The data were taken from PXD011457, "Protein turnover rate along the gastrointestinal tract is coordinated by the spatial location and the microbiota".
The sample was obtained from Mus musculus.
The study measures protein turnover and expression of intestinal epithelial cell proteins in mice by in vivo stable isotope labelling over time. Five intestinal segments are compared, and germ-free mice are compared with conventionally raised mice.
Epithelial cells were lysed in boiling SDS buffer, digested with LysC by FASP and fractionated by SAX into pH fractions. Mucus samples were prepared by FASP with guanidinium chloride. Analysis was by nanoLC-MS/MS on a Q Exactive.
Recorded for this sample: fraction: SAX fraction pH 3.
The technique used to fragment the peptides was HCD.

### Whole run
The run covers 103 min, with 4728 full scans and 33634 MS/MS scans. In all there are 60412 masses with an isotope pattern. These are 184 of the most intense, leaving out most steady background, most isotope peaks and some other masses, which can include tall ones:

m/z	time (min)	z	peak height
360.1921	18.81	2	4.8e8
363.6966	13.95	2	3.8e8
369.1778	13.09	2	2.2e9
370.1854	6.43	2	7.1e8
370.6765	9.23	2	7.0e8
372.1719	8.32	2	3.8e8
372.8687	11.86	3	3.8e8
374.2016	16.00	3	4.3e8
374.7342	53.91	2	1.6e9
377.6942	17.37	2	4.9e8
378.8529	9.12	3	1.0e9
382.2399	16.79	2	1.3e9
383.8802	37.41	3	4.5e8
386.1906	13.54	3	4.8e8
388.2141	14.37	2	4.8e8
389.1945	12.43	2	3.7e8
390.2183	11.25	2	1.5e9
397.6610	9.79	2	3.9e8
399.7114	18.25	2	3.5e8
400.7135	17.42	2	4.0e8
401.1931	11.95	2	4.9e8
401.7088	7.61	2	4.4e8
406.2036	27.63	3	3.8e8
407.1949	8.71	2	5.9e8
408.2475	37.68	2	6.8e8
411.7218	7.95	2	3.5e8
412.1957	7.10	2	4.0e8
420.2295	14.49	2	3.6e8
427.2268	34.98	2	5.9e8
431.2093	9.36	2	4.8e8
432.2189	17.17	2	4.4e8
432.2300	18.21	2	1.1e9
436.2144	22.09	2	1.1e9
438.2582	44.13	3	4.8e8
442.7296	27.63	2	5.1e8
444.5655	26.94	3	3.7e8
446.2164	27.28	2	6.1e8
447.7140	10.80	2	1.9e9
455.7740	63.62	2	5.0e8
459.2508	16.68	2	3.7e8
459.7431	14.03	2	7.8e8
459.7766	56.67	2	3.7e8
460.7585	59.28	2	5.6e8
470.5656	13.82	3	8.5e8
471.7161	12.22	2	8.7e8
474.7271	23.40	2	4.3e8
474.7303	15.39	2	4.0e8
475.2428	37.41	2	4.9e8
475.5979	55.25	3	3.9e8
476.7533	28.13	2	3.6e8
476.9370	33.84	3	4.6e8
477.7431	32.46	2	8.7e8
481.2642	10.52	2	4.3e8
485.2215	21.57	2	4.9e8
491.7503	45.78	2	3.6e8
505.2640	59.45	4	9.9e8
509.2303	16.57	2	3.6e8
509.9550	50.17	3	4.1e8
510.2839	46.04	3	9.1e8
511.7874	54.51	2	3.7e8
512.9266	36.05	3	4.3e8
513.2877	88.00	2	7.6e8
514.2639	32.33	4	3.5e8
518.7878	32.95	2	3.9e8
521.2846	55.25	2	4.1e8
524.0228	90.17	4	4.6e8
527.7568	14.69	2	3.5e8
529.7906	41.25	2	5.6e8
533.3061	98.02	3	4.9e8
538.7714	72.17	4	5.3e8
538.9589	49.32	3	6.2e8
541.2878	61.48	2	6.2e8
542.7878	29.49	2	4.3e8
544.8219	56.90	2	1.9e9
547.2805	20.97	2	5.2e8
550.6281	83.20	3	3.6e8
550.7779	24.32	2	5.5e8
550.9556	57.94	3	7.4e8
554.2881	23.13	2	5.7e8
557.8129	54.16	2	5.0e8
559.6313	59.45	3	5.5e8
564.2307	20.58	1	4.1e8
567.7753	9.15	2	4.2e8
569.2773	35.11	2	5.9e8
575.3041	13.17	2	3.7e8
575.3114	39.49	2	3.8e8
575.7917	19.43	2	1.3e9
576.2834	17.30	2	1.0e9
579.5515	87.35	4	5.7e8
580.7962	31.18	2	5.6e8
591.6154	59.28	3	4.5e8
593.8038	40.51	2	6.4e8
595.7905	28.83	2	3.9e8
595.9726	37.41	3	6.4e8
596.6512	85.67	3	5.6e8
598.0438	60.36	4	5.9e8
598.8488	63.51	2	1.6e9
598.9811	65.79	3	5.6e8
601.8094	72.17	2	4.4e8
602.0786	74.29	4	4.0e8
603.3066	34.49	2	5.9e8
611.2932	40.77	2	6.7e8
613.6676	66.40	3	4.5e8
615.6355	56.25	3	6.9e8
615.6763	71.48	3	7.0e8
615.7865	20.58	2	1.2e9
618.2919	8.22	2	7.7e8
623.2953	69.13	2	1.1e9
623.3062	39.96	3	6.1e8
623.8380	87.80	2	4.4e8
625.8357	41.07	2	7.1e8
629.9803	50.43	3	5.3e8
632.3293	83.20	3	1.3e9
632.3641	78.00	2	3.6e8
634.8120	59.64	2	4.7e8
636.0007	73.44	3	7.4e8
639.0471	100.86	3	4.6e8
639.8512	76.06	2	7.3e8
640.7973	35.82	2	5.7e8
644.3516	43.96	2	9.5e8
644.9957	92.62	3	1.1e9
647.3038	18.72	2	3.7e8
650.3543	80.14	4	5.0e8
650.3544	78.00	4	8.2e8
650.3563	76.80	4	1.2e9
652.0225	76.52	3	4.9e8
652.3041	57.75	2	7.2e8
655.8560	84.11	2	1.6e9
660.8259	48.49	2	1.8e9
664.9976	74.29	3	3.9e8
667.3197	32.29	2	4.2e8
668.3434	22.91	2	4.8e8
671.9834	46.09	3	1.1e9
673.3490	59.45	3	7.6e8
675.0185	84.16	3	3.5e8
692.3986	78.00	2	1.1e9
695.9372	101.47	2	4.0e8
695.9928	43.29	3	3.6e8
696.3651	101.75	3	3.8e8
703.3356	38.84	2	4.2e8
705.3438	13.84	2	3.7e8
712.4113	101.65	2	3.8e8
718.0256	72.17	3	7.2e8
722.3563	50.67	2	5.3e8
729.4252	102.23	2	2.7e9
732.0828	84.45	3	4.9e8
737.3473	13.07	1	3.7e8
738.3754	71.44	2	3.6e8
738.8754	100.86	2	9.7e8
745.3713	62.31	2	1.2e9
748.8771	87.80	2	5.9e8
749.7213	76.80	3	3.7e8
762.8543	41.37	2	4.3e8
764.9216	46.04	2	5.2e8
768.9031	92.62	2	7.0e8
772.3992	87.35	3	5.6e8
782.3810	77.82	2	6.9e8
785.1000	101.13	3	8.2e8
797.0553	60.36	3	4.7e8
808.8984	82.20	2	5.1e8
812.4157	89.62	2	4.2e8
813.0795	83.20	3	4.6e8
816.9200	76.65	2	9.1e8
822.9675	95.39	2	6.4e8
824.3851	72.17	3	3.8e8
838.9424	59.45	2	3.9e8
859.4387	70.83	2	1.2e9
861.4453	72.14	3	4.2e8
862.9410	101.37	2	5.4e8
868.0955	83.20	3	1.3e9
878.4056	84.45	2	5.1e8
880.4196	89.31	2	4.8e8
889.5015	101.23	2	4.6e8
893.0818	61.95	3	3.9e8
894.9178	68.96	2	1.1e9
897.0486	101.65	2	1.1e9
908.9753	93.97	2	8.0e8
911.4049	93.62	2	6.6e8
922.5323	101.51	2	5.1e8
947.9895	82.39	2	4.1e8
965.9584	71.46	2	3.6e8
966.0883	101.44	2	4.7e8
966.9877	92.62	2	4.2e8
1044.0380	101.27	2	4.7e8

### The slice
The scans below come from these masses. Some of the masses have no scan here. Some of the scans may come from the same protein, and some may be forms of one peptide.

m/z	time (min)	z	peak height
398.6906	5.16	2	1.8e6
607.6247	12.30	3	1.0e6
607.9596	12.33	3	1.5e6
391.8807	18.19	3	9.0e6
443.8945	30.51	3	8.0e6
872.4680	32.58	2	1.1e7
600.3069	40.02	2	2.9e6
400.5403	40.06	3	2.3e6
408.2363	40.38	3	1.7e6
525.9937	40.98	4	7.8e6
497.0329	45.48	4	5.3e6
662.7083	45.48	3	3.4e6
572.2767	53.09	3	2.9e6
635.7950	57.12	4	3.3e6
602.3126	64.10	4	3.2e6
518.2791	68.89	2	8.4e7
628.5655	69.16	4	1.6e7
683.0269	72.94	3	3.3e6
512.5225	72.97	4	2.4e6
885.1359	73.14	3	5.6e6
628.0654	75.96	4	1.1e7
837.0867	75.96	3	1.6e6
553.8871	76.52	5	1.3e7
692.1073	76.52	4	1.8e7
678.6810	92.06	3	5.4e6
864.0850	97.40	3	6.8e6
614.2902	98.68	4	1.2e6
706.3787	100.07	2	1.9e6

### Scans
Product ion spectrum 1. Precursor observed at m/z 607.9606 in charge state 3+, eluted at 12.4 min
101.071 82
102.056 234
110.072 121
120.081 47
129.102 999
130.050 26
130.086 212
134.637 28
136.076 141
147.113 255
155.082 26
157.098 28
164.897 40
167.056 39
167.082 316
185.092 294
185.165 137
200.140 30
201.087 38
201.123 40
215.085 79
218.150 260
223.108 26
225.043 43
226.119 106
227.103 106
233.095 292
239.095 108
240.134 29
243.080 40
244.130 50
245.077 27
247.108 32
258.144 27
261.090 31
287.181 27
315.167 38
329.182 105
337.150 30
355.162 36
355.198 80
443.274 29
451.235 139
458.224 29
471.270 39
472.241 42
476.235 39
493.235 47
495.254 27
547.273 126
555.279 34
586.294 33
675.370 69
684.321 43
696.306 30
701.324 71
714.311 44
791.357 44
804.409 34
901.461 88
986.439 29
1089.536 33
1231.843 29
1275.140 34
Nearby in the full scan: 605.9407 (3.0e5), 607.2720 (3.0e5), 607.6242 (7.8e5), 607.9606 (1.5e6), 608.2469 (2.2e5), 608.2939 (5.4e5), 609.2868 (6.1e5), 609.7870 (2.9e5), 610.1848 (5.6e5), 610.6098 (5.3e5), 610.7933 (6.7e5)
Likeliest peptide: EMEDKVTSPEKAEEAK picked at isotope +1
How sure: confident, 99%
Alternatives: none in contention
Peak annotations: 102.056: a1; 129.102: y1-H2O; 130.086: y1-NH3; 147.113: y1; 200.140: y2-H2O; 201.123: y2-NH3; 218.150: y2; 233.095: a2; 243.080: b2-H2O; 261.090: b2; 329.182: y3-H2O; 355.198: internal PEK; 451.235: y8^2; 458.224: y4-H2O; 472.241: internal EDKV; 476.235: y4; 547.273: y5; 555.279: internal PEKAE; 586.294: y11-NH3^2; 675.370: y6; 684.321: internal PEKAEE; 714.311: b6-H2O; 804.409: y7; 901.461: y8; 1089.536: y10

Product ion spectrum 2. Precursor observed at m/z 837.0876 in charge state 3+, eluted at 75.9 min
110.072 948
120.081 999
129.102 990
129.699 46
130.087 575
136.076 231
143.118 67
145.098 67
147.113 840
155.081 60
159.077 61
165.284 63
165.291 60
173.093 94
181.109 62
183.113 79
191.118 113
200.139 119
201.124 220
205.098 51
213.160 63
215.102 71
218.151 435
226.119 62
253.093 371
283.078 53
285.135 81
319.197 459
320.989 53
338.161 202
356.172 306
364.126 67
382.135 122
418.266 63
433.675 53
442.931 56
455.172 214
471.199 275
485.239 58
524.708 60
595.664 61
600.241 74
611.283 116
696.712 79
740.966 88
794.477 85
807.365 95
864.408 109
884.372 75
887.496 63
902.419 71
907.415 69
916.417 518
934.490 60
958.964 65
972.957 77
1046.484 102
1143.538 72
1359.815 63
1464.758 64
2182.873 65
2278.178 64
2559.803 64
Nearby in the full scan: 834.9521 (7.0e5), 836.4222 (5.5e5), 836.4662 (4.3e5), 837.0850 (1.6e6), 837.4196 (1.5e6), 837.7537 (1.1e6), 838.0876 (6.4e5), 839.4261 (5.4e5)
Likeliest peptide: AFHDEHFGPFFRTNQIFVTAK
How sure: confident, 99%
Alternatives: none in contention
Peak annotations: 110.072: H immonium; 120.081: F immonium; 129.102: y1-H2O; 130.087: y1-NH3; 145.098: internal TA-CO; 147.113: y1; 155.081: internal GP; 173.093: internal TA; 191.118: a2; 200.139: y2-H2O; 201.124: y2-NH3; 205.098: internal FG; 218.151: y2; 253.093: internal HD; 285.135: internal FH; 319.197: y3; 338.161: b3-H2O; 356.172: b3; 364.126: internal HDE-H2O; 382.135: internal HDE; 418.266: y4; 471.199: b4; 600.241: b5; 884.372: b7; 907.415: b15-H2O^2; 916.417: b15^2; 972.957: b16^2; 1046.484: b17^2

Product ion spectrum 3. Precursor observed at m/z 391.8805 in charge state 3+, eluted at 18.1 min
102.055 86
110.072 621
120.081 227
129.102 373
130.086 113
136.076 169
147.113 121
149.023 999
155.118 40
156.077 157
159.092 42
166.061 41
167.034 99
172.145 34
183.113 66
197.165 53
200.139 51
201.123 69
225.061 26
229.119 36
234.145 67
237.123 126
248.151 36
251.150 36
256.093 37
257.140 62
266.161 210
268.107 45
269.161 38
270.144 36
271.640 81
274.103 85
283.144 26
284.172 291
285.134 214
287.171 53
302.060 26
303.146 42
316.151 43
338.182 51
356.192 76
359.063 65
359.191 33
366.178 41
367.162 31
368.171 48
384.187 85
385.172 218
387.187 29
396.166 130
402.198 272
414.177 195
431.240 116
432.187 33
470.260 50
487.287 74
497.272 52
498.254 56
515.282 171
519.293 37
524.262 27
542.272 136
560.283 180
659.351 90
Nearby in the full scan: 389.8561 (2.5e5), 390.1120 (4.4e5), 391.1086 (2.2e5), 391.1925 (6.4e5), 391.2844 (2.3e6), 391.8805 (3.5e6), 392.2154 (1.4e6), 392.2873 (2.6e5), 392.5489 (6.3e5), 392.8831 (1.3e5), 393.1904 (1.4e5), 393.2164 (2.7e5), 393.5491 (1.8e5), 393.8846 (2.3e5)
Likeliest peptide: KASDLVEFHK
How sure: confident, 99%
Alternatives: none in contention
Peak annotations: 102.055: E immonium; 110.072: H immonium; 120.081: F immonium; 129.102: y1-H2O; 130.086: y1-NH3; 147.113: y1; 172.145: a2; 183.113: b2-NH3; 200.139: b2; 201.123: internal DL-CO; 229.119: internal DL; 256.093: internal ASD-H2O; 257.140: internal FH-CO; 266.161: y2-H2O; 269.161: b3-H2O; 270.144: b3-NH3; 271.640: y4-H2O^2; 274.103: internal ASD; 284.172: y2; 285.134: internal FH; 287.171: b3; 316.151: internal SDL; 384.187: b4-H2O; 385.172: b4-NH3; 387.187: internal ASDL; 396.166: internal EFH-H2O; 402.198: b4; 414.177: internal EFH; 431.240: y3; 487.287: a5; 497.272: b5-H2O; 498.254: b5-NH3; 515.282: b5; 542.272: y4-H2O; 560.283: y4; 659.351: y5

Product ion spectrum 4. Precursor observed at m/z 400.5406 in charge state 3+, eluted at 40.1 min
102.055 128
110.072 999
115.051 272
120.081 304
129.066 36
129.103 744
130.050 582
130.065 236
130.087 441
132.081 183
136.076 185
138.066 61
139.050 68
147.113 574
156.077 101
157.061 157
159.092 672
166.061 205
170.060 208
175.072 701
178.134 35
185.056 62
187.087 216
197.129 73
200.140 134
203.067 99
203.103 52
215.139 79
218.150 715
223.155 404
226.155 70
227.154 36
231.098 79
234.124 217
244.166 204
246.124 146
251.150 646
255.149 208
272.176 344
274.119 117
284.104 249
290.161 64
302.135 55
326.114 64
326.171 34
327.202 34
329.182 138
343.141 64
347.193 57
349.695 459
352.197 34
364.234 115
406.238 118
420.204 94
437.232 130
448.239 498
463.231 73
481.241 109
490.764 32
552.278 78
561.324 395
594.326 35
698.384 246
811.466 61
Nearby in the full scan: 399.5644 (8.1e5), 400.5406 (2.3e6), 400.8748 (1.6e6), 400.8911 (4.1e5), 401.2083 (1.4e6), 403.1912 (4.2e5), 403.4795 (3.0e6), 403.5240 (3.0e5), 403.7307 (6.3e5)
Likeliest peptide: DSWIHITEAK
How sure: confident, 99%
Alternatives: none in contention
Peak annotations: 102.055: E immonium; 110.072: H immonium; 129.103: y1-H2O; 130.087: y1-NH3; 147.113: y1; 159.092: W immonium; 175.072: a2; 185.056: b2-H2O; 197.129: internal IT-H2O; 200.140: y2-H2O; 203.067: b2; 203.103: internal TE-CO; 215.139: internal IT; 218.150: y2; 223.155: internal IH-CO; 231.098: internal TE; 246.124: internal SW-CO; 251.150: internal IH; 274.119: internal SW; 302.135: internal TEA; 329.182: y3-H2O; 347.193: y3; 349.695: y6^2; 352.197: internal HIT; 364.234: internal IHI; 406.238: y7^2; 437.232: internal WIH; 448.239: y4; 481.241: internal HITE; 490.764: y8-NH3^2; 561.324: y5; 698.384: y6; 811.466: y7

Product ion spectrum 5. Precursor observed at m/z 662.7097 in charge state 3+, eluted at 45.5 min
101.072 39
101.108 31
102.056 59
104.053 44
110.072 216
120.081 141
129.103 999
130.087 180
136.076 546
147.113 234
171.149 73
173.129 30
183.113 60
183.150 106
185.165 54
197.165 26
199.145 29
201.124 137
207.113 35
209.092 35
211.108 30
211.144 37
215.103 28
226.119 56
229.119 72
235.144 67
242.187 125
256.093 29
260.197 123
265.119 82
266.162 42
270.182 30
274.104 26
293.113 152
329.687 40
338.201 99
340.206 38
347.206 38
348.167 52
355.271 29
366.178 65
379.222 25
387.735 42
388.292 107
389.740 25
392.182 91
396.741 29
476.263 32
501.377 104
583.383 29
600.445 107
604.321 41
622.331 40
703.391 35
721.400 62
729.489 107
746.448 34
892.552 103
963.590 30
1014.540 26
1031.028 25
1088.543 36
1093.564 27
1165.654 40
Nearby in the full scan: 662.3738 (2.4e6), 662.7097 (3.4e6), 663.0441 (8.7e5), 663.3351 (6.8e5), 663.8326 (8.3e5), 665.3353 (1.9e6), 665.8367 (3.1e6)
Likeliest peptide: EVHKQVVDSAYEVIKLK picked at isotope +1
How sure: confident, 99%
Alternatives: none in contention
Peak annotations: 101.072: Q immonium; 101.108: K immonium; 102.056: a1; 110.072: H immonium; 129.103: y1-H2O; 130.087: y1-NH3; 136.076: Y immonium; 147.113: y1; 171.149: internal VV-CO; 199.145: internal VV; 201.124: a2; 211.108: b2-H2O; 215.103: internal VD; 229.119: b2; 242.187: y2-H2O; 256.093: internal DSA-H2O; 260.197: y2; 265.119: internal YE-CO; 266.162: internal HK; 274.104: internal DSA; 293.113: internal YE; 348.167: b3-H2O; 355.271: internal IKL; 366.178: b3; 388.292: y3; 392.182: internal YEV; 476.263: b4-H2O; 501.377: y4; 600.445: y5; 604.321: b5-H2O; 622.331: b5; 703.391: b6-H2O; 721.400: b6; 729.489: y6; 892.552: y7; 963.590: y8; 1093.564: b10; 1165.654: y10

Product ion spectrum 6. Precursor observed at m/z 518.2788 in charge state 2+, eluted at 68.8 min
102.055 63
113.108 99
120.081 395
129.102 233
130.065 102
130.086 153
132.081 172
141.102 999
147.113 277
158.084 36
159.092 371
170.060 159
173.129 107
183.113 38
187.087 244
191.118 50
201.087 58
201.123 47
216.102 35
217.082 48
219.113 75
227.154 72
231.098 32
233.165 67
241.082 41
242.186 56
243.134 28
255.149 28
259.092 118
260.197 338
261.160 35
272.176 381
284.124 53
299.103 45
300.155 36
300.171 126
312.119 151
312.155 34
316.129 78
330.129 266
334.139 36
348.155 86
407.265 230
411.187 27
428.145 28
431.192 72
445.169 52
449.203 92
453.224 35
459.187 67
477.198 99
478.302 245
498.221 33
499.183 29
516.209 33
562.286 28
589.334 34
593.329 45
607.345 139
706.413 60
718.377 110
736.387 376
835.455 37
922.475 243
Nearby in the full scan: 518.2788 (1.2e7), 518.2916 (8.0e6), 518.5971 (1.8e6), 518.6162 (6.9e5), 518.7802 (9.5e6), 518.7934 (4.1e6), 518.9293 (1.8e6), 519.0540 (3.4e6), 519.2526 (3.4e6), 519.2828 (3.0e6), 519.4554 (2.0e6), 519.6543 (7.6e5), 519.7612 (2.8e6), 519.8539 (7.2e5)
Likeliest peptide: LWEEAFLK
How sure: confident, 99%
Alternatives: none in contention
Peak annotations: 102.055: E immonium; 120.081: F immonium; 129.102: y1-H2O; 130.086: y1-NH3; 147.113: y1; 159.092: W immonium; 191.118: internal AF-CO; 201.087: internal EA; 219.113: internal AF; 231.098: internal EE-CO; 233.165: internal FL-CO; 241.082: internal EE-H2O; 242.186: y2-H2O; 259.092: internal EE; 260.197: y2; 261.160: internal FL; 272.176: a2; 300.171: b2; 312.119: internal EEA-H2O; 316.129: internal WE; 330.129: internal EEA; 348.155: internal EAF; 407.265: y3; 445.169: internal WEE; 453.224: y7-NH3^2; 477.198: internal EEAF; 478.302: y4; 516.209: internal WEEA; 589.334: y5-H2O; 607.345: y5; 718.377: y6-H2O; 736.387: y6; 922.475: y7

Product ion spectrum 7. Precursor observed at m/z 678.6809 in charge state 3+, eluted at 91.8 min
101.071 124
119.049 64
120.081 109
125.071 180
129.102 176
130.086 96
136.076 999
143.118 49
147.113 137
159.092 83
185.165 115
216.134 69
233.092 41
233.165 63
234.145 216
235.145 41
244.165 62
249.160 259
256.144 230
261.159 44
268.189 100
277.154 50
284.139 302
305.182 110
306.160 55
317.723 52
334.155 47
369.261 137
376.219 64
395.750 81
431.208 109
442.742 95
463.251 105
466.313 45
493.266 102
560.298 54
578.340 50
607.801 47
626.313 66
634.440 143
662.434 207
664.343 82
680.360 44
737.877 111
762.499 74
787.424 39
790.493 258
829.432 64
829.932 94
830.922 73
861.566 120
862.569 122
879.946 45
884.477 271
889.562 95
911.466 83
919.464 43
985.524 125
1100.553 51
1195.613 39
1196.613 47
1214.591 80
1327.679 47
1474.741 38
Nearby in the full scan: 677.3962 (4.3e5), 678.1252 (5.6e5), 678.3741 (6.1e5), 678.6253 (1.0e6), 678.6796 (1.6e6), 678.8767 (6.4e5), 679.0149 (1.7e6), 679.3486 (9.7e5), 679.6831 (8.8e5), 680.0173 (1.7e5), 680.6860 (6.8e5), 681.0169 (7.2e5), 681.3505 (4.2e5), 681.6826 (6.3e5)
Likeliest peptide: YLPWFLNDTPNIRC[+57.0215]PK
How sure: confident, 99%
Alternatives: none in contention
Peak annotations: 120.081: F immonium; 129.102: y1-H2O; 130.086: y1-NH3; 136.076: Y immonium; 147.113: y1; 159.092: W immonium; 233.165: internal FL-CO; 244.165: y2; 249.160: a2; 256.144: internal PW-CO; 261.159: internal FL; 277.154: b2; 284.139: internal PW; 306.160: internal WF-CO; 334.155: internal WF; 431.208: internal PWF; 442.742: y7^2; 493.266: y8^2; 560.298: y4; 607.801: y10^2; 664.343: y11^2; 737.877: y12^2; 787.424: y6; 830.922: y13^2; 884.477: y7; 985.524: y8; 1100.553: y9; 1214.591: y10; 1327.679: y11; 1474.741: b12

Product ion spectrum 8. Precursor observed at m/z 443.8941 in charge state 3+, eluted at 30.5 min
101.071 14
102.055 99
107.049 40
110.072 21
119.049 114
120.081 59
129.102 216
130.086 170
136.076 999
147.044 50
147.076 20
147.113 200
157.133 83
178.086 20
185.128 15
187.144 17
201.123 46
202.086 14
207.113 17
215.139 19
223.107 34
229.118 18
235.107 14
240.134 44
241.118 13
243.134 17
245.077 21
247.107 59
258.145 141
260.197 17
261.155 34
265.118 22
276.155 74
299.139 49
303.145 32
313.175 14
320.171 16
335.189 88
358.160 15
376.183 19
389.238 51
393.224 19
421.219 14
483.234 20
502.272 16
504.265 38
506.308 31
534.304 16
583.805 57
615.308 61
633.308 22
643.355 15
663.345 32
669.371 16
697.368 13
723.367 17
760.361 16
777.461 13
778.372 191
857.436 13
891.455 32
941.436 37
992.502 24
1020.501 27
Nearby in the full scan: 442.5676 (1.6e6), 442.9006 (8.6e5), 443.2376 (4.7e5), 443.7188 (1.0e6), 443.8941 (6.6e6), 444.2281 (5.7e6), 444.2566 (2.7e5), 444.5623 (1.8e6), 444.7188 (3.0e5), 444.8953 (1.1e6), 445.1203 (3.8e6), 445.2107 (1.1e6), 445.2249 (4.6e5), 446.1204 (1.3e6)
Likeliest peptide: YYRTLEDIEK
How sure: confident, 99%
Alternatives: none in contention
Peak annotations: 102.055: E immonium; 129.102: y1-H2O; 130.086: y1-NH3; 136.076: Y immonium; 147.113: y1; 187.144: internal TL-CO; 201.123: internal DI-CO; 215.139: internal TL; 229.118: internal DI; 243.134: internal LE; 245.077: internal ED; 258.145: y2-H2O; 276.155: y2; 299.139: a2; 320.171: internal YR; 358.160: internal LED; 389.238: y3; 421.219: internal YRT; 483.234: b3; 502.272: y8^2; 504.265: y4; 534.304: internal YRTL; 583.805: y9^2; 633.308: y5; 669.371: a5; 697.368: b5; 941.436: b7

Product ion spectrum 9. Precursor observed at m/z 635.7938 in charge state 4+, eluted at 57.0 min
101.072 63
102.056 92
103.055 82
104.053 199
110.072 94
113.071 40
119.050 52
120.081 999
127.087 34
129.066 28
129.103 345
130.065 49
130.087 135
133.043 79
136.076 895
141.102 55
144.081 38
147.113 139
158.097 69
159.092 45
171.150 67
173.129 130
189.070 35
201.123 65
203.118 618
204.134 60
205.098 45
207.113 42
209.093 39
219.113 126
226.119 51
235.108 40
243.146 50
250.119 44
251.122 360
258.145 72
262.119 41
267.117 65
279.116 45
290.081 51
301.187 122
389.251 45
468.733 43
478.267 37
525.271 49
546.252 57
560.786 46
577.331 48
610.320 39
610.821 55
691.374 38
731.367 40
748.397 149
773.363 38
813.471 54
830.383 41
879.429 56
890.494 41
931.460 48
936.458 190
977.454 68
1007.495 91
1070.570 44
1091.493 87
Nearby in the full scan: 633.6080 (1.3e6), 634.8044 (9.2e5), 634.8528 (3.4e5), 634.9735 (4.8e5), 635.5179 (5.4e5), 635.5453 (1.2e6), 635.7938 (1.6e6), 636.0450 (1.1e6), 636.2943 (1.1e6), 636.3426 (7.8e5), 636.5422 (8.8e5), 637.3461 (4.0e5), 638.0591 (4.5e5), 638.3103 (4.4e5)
Likeliest peptide: FMC[+57.0215]EVRVEGFNYAGMGNSTNKK picked at isotope +1
How sure: fairly confident, 85%
Alternatives: none in contention
Peak annotations: 101.072: internal AG-CO; 102.056: E immonium; 104.053: M immonium; 120.081: F immonium; 129.066: internal AG; 129.103: y1-H2O; 130.087: y1-NH3; 133.043: C(cam) immonium; 136.076: Y immonium; 147.113: y1; 189.070: internal GM; 205.098: internal GF; 207.113: internal YA-CO; 235.108: internal YA; 243.146: internal NK; 251.122: a2; 262.119: internal FN; 279.116: b2; 290.081: internal C[+57.0215]E; 389.251: y3; 468.733: y9^2; 577.331: y5; 691.374: y6; 731.367: y7-NH3; 748.397: y7; 879.429: y8; 936.458: y9; 1007.495: y10

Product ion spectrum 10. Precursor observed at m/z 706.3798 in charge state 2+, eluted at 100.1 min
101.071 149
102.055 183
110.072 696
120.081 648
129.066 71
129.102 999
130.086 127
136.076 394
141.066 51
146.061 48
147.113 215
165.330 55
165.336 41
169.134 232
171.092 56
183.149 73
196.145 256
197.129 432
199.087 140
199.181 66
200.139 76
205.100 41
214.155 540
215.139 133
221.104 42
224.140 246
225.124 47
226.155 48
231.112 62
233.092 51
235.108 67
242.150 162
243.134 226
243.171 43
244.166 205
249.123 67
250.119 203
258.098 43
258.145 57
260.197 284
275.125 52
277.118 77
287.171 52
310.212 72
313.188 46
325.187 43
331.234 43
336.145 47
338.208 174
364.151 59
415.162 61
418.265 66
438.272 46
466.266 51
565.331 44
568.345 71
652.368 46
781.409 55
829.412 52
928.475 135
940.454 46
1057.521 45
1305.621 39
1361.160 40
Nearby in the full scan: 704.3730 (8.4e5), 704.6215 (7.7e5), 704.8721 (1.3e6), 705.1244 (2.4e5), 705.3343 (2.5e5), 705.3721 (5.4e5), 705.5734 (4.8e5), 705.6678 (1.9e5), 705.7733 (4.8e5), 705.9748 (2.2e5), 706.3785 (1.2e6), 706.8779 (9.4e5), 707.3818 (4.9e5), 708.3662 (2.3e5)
Likeliest peptide: QLLEFESFSAKL
How sure: confident, 99%
Alternatives: none in contention
Peak annotations: 101.071: a1; 102.055: E immonium; 120.081: F immonium; 214.155: a2; 224.140: b2-H2O; 225.124: b2-NH3; 242.150: b2; 243.171: y2-NH3; 260.197: y2; 287.171: internal SAK; 331.234: y3; 338.208: b3-NH3; 364.151: internal FES; 418.265: y4; 466.266: b4-H2O; 565.331: y5; 652.368: y6; 781.409: y7; 829.412: b7-H2O; 928.475: y8; 1057.521: y9

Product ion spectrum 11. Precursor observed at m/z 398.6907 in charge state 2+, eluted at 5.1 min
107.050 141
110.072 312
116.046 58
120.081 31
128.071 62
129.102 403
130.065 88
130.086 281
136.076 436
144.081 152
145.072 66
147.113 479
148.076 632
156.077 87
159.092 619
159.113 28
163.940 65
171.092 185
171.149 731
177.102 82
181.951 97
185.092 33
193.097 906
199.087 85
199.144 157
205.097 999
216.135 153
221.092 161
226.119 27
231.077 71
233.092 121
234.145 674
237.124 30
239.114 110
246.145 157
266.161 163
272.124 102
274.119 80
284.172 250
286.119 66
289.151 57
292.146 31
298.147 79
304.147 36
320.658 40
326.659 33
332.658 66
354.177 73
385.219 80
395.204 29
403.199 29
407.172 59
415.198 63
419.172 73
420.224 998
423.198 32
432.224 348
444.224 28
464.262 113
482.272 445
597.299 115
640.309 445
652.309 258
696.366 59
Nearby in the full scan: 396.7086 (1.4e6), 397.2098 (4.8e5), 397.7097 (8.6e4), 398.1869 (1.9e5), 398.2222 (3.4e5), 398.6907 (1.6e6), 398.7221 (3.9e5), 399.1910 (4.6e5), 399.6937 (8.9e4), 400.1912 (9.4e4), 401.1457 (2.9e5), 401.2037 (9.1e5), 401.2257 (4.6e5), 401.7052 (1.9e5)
Likeliest peptide: unidentified

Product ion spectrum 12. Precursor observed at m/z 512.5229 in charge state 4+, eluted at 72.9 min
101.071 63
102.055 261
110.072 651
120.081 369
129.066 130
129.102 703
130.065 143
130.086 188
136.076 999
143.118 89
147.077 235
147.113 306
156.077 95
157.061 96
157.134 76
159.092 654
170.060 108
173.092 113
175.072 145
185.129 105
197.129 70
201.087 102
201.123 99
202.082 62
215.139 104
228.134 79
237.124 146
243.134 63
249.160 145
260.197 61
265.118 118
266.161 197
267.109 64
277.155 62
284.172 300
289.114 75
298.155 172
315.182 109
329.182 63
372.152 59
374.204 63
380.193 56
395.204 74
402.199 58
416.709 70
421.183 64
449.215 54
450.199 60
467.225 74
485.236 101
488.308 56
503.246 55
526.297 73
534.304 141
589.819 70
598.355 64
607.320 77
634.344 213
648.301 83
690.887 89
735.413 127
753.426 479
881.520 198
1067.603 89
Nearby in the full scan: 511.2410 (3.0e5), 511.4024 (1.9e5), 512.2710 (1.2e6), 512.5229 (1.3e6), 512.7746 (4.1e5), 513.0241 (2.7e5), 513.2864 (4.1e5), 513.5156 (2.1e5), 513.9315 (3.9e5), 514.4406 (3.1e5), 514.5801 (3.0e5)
Likeliest peptide: SSGGLTYIAEWKGGLLEHK picked at isotope +1
How sure: confident, 99%
Alternatives: none in contention
Peak annotations: 102.055: E immonium; 110.072: H immonium; 129.102: y1-H2O; 130.086: y1-NH3; 136.076: Y immonium; 147.077: a2; 147.113: y1; 157.061: b2-H2O; 157.134: internal IA-CO; 159.092: W immonium; 173.092: internal AE-CO; 175.072: b2; 185.129: internal IA; 197.129: internal LT-H2O; 201.087: internal AE; 202.082: internal SGG; 215.139: internal LT; 228.134: internal GGL; 237.124: internal TY-CO; 243.134: internal LE; 249.160: internal YI-CO; 265.118: internal TY; 266.161: y2-H2O; 267.109: internal EH; 277.155: internal YI; 284.172: y2; 289.114: b4; 315.182: internal WK; 329.182: internal GGLT; 374.204: a5; 380.193: internal LEH; 395.204: y3-H2O; 402.199: b5; 485.236: b6-H2O; 503.246: b6; 526.297: y4; 534.304: y9^2; 589.819: y10-H2O^2; 634.344: y11^2; 648.301: b7-H2O; 690.887: y12^2; 735.413: y7-H2O; 753.426: y7; 881.520: y8; 1067.603: y9

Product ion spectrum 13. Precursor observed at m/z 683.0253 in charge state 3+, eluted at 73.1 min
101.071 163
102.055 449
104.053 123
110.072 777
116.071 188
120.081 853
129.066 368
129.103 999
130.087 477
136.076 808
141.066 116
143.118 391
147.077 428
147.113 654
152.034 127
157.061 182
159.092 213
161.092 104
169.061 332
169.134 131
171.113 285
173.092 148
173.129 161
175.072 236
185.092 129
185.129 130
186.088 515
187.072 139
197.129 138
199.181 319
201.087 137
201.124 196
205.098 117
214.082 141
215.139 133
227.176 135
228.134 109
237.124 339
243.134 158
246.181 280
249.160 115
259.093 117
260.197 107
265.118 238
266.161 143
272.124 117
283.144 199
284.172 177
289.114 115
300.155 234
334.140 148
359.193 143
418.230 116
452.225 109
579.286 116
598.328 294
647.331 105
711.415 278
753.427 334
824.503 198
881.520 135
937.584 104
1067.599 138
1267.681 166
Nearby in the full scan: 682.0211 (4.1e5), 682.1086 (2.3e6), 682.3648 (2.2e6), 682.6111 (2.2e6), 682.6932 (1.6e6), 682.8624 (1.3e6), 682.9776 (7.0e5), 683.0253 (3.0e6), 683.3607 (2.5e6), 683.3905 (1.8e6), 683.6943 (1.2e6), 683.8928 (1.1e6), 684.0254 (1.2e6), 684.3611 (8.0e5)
Likeliest peptide: SSGGLTYIAEWKGGLLEHK picked at isotope +1
How sure: fairly confident, 90%
Alternatives: none in contention
Peak annotations: 102.055: E immonium; 110.072: H immonium; 129.103: y1-H2O; 130.087: y1-NH3; 136.076: Y immonium; 147.077: a2; 147.113: y1; 157.061: b2-H2O; 159.092: W immonium; 175.072: b2; 214.082: b3-H2O; 228.134: internal GGL; 266.161: y2-H2O; 284.172: y2; 289.114: b4; 647.331: b12^2; 753.427: y7; 881.520: y8; 1067.599: y9; 1267.681: y11

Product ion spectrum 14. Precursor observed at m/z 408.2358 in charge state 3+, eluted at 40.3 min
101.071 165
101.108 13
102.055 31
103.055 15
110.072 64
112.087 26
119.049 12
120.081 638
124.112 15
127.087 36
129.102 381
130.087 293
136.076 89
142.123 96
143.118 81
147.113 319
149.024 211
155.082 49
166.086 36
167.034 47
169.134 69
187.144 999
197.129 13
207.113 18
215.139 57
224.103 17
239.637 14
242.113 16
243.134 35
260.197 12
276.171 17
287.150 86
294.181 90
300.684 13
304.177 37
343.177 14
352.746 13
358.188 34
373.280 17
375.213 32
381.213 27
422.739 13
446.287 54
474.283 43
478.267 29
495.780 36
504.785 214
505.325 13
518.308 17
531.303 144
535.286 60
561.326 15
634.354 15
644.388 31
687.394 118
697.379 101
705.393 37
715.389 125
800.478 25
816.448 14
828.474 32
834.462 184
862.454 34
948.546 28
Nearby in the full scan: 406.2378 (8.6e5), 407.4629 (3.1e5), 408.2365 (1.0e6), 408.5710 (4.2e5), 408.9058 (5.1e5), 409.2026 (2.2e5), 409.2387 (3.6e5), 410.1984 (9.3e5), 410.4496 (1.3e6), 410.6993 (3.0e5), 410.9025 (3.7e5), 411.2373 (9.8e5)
Likeliest peptide: TIFRAVGPSFK
How sure: confident, 99%
Alternatives: none in contention
Peak annotations: 101.108: K immonium; 112.087: R-NH3 immonium; 120.081: F immonium; 127.087: internal GP-CO; 129.102: y1-H2O; 130.087: y1-NH3; 147.113: y1; 155.082: internal GP; 187.144: a2; 197.129: b2-H2O; 215.139: b2; 224.103: internal GPS-H2O; 239.637: y4^2; 242.113: internal GPS; 276.171: y2-H2O; 294.181: y2; 304.177: internal FR; 375.213: internal FRA; 381.213: y3; 422.739: y8-NH3^2; 474.283: internal FRAV; 478.267: y4; 495.780: y9-H2O^2; 504.785: y9^2; 518.308: b4; 535.286: y5; 561.326: y10^2; 634.354: y6; 705.393: y7

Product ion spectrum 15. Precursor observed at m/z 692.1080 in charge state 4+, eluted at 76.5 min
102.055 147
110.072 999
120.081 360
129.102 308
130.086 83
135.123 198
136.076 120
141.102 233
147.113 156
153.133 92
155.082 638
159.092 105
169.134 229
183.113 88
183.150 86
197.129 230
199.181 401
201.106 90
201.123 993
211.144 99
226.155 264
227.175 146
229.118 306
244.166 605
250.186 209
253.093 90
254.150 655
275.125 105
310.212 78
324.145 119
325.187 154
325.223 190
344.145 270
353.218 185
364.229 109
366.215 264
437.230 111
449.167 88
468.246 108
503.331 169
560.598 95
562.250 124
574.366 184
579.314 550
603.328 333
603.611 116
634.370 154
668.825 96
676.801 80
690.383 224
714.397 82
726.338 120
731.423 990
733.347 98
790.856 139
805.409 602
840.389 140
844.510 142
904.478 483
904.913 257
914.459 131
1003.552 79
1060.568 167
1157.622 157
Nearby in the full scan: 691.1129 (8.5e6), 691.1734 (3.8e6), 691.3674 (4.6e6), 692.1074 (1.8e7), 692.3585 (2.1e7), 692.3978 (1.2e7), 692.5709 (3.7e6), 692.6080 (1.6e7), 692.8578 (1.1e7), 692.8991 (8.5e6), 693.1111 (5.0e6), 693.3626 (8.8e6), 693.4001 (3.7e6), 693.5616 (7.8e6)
Likeliest peptide: DLDIFDRVGHSTAHDEIIPMSIRK
How sure: fairly confident, 90%
Alternatives: none in contention
Peak annotations: 102.055: E immonium; 110.072: H immonium; 120.081: F immonium; 129.102: y1-H2O; 130.086: y1-NH3; 147.113: y1; 201.123: a2; 229.118: b2; 344.145: b3; 366.215: y6^2; 503.331: y4; 560.598: b15^3; 603.611: b16^3; 634.370: y5; 714.397: y6-NH3; 731.423: y6; 840.389: b15^2; 844.510: y7; 904.913: b16^2
Further peaks fit a co-eluting peptide: IIPGVVDGEFLPK (2+, m/z 692.40): 227.175: b2; 244.166: y2; 690.383: y6; 805.409: y7; 904.478: y8; 1003.552: y9; 1060.568: y10; 1157.622: y11

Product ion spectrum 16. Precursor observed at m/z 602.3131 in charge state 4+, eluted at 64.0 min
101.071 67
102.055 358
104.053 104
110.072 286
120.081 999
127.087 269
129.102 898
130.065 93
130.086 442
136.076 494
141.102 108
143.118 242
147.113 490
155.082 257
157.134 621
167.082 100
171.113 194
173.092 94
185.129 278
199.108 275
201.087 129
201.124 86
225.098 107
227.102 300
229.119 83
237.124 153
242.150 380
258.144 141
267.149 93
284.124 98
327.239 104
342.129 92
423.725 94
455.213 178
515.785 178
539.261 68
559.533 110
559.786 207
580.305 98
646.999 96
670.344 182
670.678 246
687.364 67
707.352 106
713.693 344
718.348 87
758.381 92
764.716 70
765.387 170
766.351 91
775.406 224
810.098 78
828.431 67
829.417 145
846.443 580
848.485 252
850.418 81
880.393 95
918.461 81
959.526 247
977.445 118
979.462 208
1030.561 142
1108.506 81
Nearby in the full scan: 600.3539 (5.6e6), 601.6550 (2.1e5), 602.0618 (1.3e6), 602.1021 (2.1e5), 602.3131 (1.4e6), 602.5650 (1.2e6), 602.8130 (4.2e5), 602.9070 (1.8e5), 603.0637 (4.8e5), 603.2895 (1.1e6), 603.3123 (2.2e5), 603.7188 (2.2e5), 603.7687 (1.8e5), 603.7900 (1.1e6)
Likeliest peptide: LGPEAFRFDGGVEAIATRQNEK picked at isotope +1
How sure: fairly confident, 90%
Alternatives: none in contention
Peak annotations: 101.071: Q immonium; 102.055: E immonium; 120.081: F immonium; 129.102: y1-H2O; 130.086: y1-NH3; 143.118: a2; 147.113: y1; 171.113: b2; 258.144: y2-H2O; 284.124: internal GPE; 423.725: y7^2; 515.785: y9^2; 559.533: y20^4; 559.786: y20^4 13C; 580.305: y10^2; 670.344: y18^3; 670.678: y18^3 13C; 758.381: y6-NH3; 764.716: y21^3; 775.406: y6; 828.431: y7-H2O; 829.417: y7-NH3; 846.443: y7; 959.526: y8; 1030.561: y9

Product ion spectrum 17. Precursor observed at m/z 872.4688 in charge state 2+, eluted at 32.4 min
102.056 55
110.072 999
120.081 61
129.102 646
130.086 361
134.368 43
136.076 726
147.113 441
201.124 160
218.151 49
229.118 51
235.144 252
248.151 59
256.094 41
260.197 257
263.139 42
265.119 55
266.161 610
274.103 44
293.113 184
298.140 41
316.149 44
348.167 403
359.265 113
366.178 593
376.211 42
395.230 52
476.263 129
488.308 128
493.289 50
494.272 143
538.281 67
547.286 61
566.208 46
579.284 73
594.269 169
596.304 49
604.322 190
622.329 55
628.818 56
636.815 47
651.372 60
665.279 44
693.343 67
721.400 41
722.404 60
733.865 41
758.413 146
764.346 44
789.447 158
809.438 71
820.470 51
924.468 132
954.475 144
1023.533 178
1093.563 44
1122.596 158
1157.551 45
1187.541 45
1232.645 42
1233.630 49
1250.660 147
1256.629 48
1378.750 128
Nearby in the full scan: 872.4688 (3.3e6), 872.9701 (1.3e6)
Likeliest peptide: EVHKQVVDSAYEVIK
How sure: confident, 99%
Alternatives: none in contention
Peak annotations: 102.056: a1; 110.072: H immonium; 129.102: y1-H2O; 130.086: y1-NH3; 136.076: Y immonium; 147.113: y1; 201.124: a2; 229.118: b2; 256.094: internal DSA-H2O; 260.197: y2; 265.119: internal YE-CO; 266.161: internal HK; 274.103: internal DSA; 293.113: internal YE; 348.167: b3-H2O; 359.265: y3; 366.178: b3; 476.263: b4-H2O; 488.308: y4; 493.289: internal VHKQ; 494.272: b4; 538.281: b10-H2O^2; 547.286: b10^2; 604.322: b5-H2O; 622.329: b5; 628.818: b11^2; 651.372: y5; 693.343: b12^2; 721.400: b6; 722.404: y6; 733.865: b13-H2O^2; 758.413: y13^2; 809.438: y7; 820.470: b7; 924.468: y8; 1023.533: y9; 1093.563: b10; 1122.596: y10; 1232.645: y11-H2O; 1233.630: y11-NH3; 1250.660: y11; 1256.629: b11; 1378.750: y12

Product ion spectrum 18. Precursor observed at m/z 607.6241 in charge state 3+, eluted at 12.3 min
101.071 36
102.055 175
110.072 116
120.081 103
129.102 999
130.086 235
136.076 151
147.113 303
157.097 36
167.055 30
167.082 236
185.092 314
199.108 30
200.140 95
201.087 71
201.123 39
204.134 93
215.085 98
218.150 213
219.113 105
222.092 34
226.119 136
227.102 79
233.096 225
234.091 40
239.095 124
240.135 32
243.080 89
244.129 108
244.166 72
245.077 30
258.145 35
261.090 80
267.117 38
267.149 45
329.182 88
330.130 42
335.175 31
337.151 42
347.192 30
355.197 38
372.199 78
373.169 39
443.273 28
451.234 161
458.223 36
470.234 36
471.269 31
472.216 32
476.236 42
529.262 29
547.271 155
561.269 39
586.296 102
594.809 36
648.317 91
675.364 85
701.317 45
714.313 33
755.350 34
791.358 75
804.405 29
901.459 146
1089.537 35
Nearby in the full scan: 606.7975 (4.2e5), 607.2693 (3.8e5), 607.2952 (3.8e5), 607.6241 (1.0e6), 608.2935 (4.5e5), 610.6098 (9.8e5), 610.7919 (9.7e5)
Likeliest peptide: EMEDKVTSPEKAEEAK
How sure: confident, 99%
Alternatives: none in contention
Peak annotations: 102.055: a1; 129.102: y1-H2O; 130.086: y1-NH3; 147.113: y1; 200.140: y2-H2O; 201.123: y2-NH3; 218.150: y2; 233.096: a2; 243.080: b2-H2O; 261.090: b2; 329.182: y3-H2O; 330.130: internal AEE; 347.192: y3; 355.197: internal PEK; 373.169: internal EDK; 451.234: y8^2; 458.223: y4-H2O; 476.236: y4; 529.262: y5-H2O; 547.271: y5; 586.296: y11-NH3^2; 594.809: y11^2; 675.364: y6; 714.313: b6-H2O; 804.405: y7; 901.459: y8; 1089.537: y10

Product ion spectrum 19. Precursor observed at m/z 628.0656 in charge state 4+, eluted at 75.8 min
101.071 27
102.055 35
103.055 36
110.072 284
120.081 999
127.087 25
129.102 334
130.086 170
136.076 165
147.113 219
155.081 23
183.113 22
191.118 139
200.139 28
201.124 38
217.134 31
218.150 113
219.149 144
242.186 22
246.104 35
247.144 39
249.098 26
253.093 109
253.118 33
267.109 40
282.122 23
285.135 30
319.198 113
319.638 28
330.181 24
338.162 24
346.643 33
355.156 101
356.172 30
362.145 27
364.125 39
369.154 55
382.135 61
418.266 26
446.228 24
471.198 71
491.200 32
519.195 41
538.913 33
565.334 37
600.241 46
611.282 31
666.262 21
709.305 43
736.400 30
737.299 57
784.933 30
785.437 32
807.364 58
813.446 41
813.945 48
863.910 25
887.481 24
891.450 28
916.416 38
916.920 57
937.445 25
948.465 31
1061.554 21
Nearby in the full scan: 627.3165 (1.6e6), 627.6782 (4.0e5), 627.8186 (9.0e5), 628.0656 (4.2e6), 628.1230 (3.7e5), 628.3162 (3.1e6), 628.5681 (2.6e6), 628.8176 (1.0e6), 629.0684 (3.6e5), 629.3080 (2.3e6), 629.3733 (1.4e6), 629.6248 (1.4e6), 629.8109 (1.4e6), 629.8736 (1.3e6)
Same neutral mass as scan 2, in a different charge state and at about the same time. Recurring here: that scan's b3, b4, b5, b15^2, y1, y2, y3 and y4.
Likeliest peptide: AFHDEHFGPFFRTNQIFVTAK
How sure: confident, 99%
Alternatives: none in contention
Peak annotations: 101.071: Q immonium; 102.055: E immonium; 110.072: H immonium; 120.081: F immonium; 127.087: internal GP-CO; 129.102: y1-H2O; 130.086: y1-NH3; 147.113: y1; 155.081: internal GP; 191.118: a2; 200.139: y2-H2O; 201.124: y2-NH3; 218.150: y2; 219.149: internal FV-CO; 247.144: internal FV; 249.098: internal EH-H2O; 253.093: internal HD; 267.109: internal EH; 285.135: internal FH; 319.198: y3; 338.162: b3-H2O; 356.172: b3; 364.125: internal HDE-H2O; 369.154: b6^2; 382.135: internal HDE; 418.266: y4; 471.198: b4; 519.195: internal HDEH; 565.334: y5; 600.241: b5; 611.282: b15^3; 709.305: a6; 736.400: y12^2; 737.299: b6; 784.933: y13^2; 785.437: y13^2 13C; 813.446: y14^2; 813.945: y14^2 13C; 916.416: b15^2; 916.920: b15^2 13C

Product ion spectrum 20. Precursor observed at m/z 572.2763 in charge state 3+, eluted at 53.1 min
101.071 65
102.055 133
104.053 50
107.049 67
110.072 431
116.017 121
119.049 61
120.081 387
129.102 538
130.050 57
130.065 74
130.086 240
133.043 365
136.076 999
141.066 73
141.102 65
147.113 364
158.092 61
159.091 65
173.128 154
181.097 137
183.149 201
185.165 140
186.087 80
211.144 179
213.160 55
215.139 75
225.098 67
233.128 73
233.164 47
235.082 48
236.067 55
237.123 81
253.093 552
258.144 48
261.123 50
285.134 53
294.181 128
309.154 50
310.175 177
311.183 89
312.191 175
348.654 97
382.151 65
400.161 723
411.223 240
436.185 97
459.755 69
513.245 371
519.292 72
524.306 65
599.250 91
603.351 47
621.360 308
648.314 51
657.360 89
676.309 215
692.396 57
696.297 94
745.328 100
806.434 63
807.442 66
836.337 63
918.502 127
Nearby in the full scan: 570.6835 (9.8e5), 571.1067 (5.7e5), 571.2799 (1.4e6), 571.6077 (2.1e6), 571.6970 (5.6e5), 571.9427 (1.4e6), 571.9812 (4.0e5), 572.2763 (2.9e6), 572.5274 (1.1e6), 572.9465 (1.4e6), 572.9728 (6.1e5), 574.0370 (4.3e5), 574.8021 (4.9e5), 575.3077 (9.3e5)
Likeliest peptide: DHFLYC[+57.0215]ANAPLTYK picked at isotope +2
How sure: confident, 99%
Alternatives: none in contention
Peak annotations: 110.072: H immonium; 120.081: F immonium; 129.102: y1-H2O; 130.086: y1-NH3; 133.043: C(cam) immonium; 136.076: Y immonium; 147.113: y1; 158.092: internal AN-CO; 183.149: internal PL-CO; 186.087: internal AN; 211.144: internal PL; 215.139: internal LT; 225.098: a2; 235.082: b2-H2O; 253.093: b2; 285.134: internal HF; 294.181: internal PLT-H2O; 310.175: y2; 311.183: y5^2; 312.191: internal PLT; 382.151: b3-H2O; 400.161: b3; 411.223: y3; 513.245: b4; 524.306: y4; 603.351: y5-H2O; 621.360: y5; 648.314: a5; 676.309: b5; 692.396: y6; 806.434: y7; 807.442: y7 13C; 836.337: b6

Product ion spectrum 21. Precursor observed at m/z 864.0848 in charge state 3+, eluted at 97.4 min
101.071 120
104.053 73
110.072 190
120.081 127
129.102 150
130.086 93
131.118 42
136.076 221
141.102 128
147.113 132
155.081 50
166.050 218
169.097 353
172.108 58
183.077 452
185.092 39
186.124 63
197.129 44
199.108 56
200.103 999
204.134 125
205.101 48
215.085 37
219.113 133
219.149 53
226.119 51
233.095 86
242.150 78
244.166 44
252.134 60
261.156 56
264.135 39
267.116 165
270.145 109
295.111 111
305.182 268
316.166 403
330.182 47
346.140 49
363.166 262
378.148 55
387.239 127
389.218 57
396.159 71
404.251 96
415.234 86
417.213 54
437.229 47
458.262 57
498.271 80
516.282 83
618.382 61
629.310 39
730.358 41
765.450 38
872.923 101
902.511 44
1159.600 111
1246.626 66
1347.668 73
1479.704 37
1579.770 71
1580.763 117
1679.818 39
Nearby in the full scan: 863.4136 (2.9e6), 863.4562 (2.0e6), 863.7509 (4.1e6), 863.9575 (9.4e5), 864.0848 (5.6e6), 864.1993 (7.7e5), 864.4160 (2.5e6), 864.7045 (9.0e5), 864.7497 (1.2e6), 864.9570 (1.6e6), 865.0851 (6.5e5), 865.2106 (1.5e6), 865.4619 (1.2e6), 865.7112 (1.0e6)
Likeliest peptide: AQYMTPAFVTMTSPC[+57.0215]HFTLVTGK picked at isotope +2
How sure: confident, 99%
Alternatives: none in contention
Peak annotations: 101.071: Q immonium; 104.053: M immonium; 110.072: H immonium; 120.081: F immonium; 129.102: y1-H2O; 130.086: y1-NH3; 136.076: Y immonium; 141.102: internal PA-CO; 147.113: y1; 169.097: internal PA; 172.108: a2; 183.077: b2-NH3; 185.092: internal SP; 186.124: y2-H2O; 199.108: internal TP; 200.103: b2; 204.134: y2; 205.101: internal MT-CO; 215.085: internal MT-H2O; 219.113: internal AF; 233.095: internal MT; 252.134: internal TPA-H2O; 267.116: internal YM-CO; 270.145: internal TPA; 295.111: internal YM; 305.182: y3; 316.166: internal PAF; 346.140: b3-NH3; 363.166: b3; 378.148: internal YMT-H2O; 396.159: internal YMT; 404.251: y4; 415.234: internal PAFV; 417.213: internal TPAF; 516.282: internal PAFVT; 618.382: y6; 765.450: y7; 902.511: y8; 1159.600: y10; 1246.626: y11; 1347.668: y12; 1579.770: y14; 1580.763: y14 13C

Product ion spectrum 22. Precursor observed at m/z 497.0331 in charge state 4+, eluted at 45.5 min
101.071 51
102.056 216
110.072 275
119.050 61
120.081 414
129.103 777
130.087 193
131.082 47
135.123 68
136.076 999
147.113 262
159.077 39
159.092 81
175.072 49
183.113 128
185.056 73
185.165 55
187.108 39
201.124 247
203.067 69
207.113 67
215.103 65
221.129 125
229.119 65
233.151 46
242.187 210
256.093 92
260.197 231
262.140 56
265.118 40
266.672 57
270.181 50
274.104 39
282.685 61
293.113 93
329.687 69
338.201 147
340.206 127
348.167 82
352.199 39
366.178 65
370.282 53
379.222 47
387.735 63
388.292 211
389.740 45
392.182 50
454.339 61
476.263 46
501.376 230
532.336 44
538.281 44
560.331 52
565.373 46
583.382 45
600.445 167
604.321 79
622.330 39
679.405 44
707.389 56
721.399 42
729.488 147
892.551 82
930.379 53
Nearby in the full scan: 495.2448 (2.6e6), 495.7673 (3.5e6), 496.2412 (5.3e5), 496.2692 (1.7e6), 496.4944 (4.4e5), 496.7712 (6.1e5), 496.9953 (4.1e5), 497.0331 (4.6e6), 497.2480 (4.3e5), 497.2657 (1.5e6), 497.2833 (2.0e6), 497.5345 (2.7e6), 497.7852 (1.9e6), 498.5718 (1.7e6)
Relative to scan 17, the neutral mass is about 241.18 Da heavier. The peaks in common include that scan's b2, b3, b5, b6, y1 and y2. Shifted by that mass: scan 17's y3 to 600.445 (y5 here), y4 to 729.488 (y6 here), y5 to 892.551 (y7 here).
Likeliest peptide: EVHKQVVDSAYEVIKLK
How sure: confident, 99%
Alternatives: none in contention
Peak annotations: 101.071: Q immonium; 102.056: a1; 110.072: H immonium; 129.103: y1-H2O; 130.087: y1-NH3; 131.082: internal SA-CO; 136.076: Y immonium; 147.113: y1; 159.077: internal SA; 175.072: internal DS-CO; 185.056: internal DS-H2O; 187.108: internal VD-CO; 201.124: a2; 203.067: internal DS; 215.103: internal VD; 229.119: b2; 242.187: y2-H2O; 256.093: internal DSA-H2O; 260.197: y2; 265.118: internal YE-CO; 274.104: internal DSA; 293.113: internal YE; 348.167: b3-H2O; 352.199: b6-H2O^2; 366.178: b3; 370.282: y3-H2O; 388.292: y3; 392.182: internal YEV; 454.339: internal VIKL; 476.263: b4-H2O; 501.376: y4; 538.281: b10-H2O^2; 600.445: y5; 604.321: b5-H2O; 622.330: b5; 721.399: b6; 729.488: y6; 892.551: y7

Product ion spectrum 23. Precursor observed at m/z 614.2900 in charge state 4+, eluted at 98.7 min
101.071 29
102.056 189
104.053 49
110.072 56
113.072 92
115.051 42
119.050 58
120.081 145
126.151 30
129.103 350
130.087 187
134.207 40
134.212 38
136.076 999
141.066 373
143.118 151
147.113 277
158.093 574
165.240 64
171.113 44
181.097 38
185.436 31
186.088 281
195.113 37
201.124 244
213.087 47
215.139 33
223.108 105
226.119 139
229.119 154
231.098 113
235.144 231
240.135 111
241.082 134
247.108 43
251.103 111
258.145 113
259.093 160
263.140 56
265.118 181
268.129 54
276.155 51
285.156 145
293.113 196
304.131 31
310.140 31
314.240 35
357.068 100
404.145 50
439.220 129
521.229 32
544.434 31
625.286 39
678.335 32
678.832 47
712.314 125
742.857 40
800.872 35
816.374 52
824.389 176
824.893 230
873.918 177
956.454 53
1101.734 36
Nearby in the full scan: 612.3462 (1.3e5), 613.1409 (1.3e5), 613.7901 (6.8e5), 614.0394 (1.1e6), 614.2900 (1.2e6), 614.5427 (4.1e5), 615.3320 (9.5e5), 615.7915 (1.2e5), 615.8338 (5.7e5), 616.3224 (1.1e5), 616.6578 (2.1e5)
Likeliest peptide: no peptide assigned

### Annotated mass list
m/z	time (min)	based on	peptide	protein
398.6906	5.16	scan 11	unknown	-
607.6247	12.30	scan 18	EMEDKVTSPEKAEEAK	Arpp19
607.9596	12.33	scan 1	EMEDKVTSPEKAEEAK picked at isotope +1	Arpp19
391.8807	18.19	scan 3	KASDLVEFHK	Enpp7
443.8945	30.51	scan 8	YYRTLEDIEK	Vav2
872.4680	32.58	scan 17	EVHKQVVDSAYEVIK	Ldha
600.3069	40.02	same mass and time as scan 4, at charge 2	DSWIHITEAK	Vav2
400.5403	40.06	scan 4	DSWIHITEAK	Vav2
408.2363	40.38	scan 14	TIFRAVGPSFK	Enpp7
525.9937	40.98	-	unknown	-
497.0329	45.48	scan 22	EVHKQVVDSAYEVIKLK	Ldha
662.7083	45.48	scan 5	EVHKQVVDSAYEVIKLK picked at isotope +1	Ldha
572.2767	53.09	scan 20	DHFLYC[+57.0215]ANAPLTYK picked at isotope +2	Npc1l1
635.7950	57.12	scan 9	FMC[+57.0215]EVRVEGFNYAGMGNSTNKK picked at isotope +1	Dhx9
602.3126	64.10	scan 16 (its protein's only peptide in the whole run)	LGPEAFRFDGGVEAIATRQNEK picked at isotope +1	Man1a1 (rests on one peptide)
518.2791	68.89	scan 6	LWEEAFLK	Npc1l1
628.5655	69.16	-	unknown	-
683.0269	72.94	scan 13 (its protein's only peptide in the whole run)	SSGGLTYIAEWKGGLLEHK picked at isotope +1	Man1a1 (rests on one peptide)
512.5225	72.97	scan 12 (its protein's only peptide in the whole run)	SSGGLTYIAEWKGGLLEHK picked at isotope +1	Man1a1 (rests on one peptide)
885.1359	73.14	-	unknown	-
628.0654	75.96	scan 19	AFHDEHFGPFFRTNQIFVTAK	Npc1l1
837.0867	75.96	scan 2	AFHDEHFGPFFRTNQIFVTAK	Npc1l1
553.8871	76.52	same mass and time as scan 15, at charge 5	DLDIFDRVGHSTAHDEIIPMSIRK	Mlec
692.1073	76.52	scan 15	DLDIFDRVGHSTAHDEIIPMSIRK	Mlec
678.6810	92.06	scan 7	YLPWFLNDTPNIRC[+57.0215]PK	Npc1l1
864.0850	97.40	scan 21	AQYMTPAFVTMTSPC[+57.0215]HFTLVTGK picked at isotope +2	Enpp7
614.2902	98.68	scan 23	unknown	-
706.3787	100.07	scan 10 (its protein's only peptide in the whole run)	QLLEFESFSAKL	Decr2 (rests on one peptide)

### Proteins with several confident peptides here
- Scans 2, 6, 7, 19 and 20: 4 peptides of NPC1-like intracellular cholesterol transporter 1 (Npc1l1, Q6T3U4). These scans cover residues 395-415, 520-533, 591-598 and 1012-1027 of its 1333 residues.
- Scans 3, 14 and 21: 3 peptides of Ectonucleotide pyrophosphatase/phosphodiesterase family member 7 (Enpp7, Q3TIW9). These scans cover residues 61-83, 252-261 and 361-371 of its 439 residues.
- Scans 4 and 8: 2 peptides of Guanine nucleotide exchange factor VAV2 (Vav2, Q60992). These scans cover residues 208-217 and 716-725 of its 868 residues.
- Scans 5, 17 and 22: 2 peptides of L-lactate dehydrogenase A chain (Ldha, P06151). These scans cover residues 229-245 of its 332 residues.
- Scans 12, 13 and 16: 2 peptides of Mannosyl-oligosaccharide 1,2-alpha-mannosidase IA (Man1a1, P45700). These scans cover residues 454-472 and 521-542 of its 655 residues.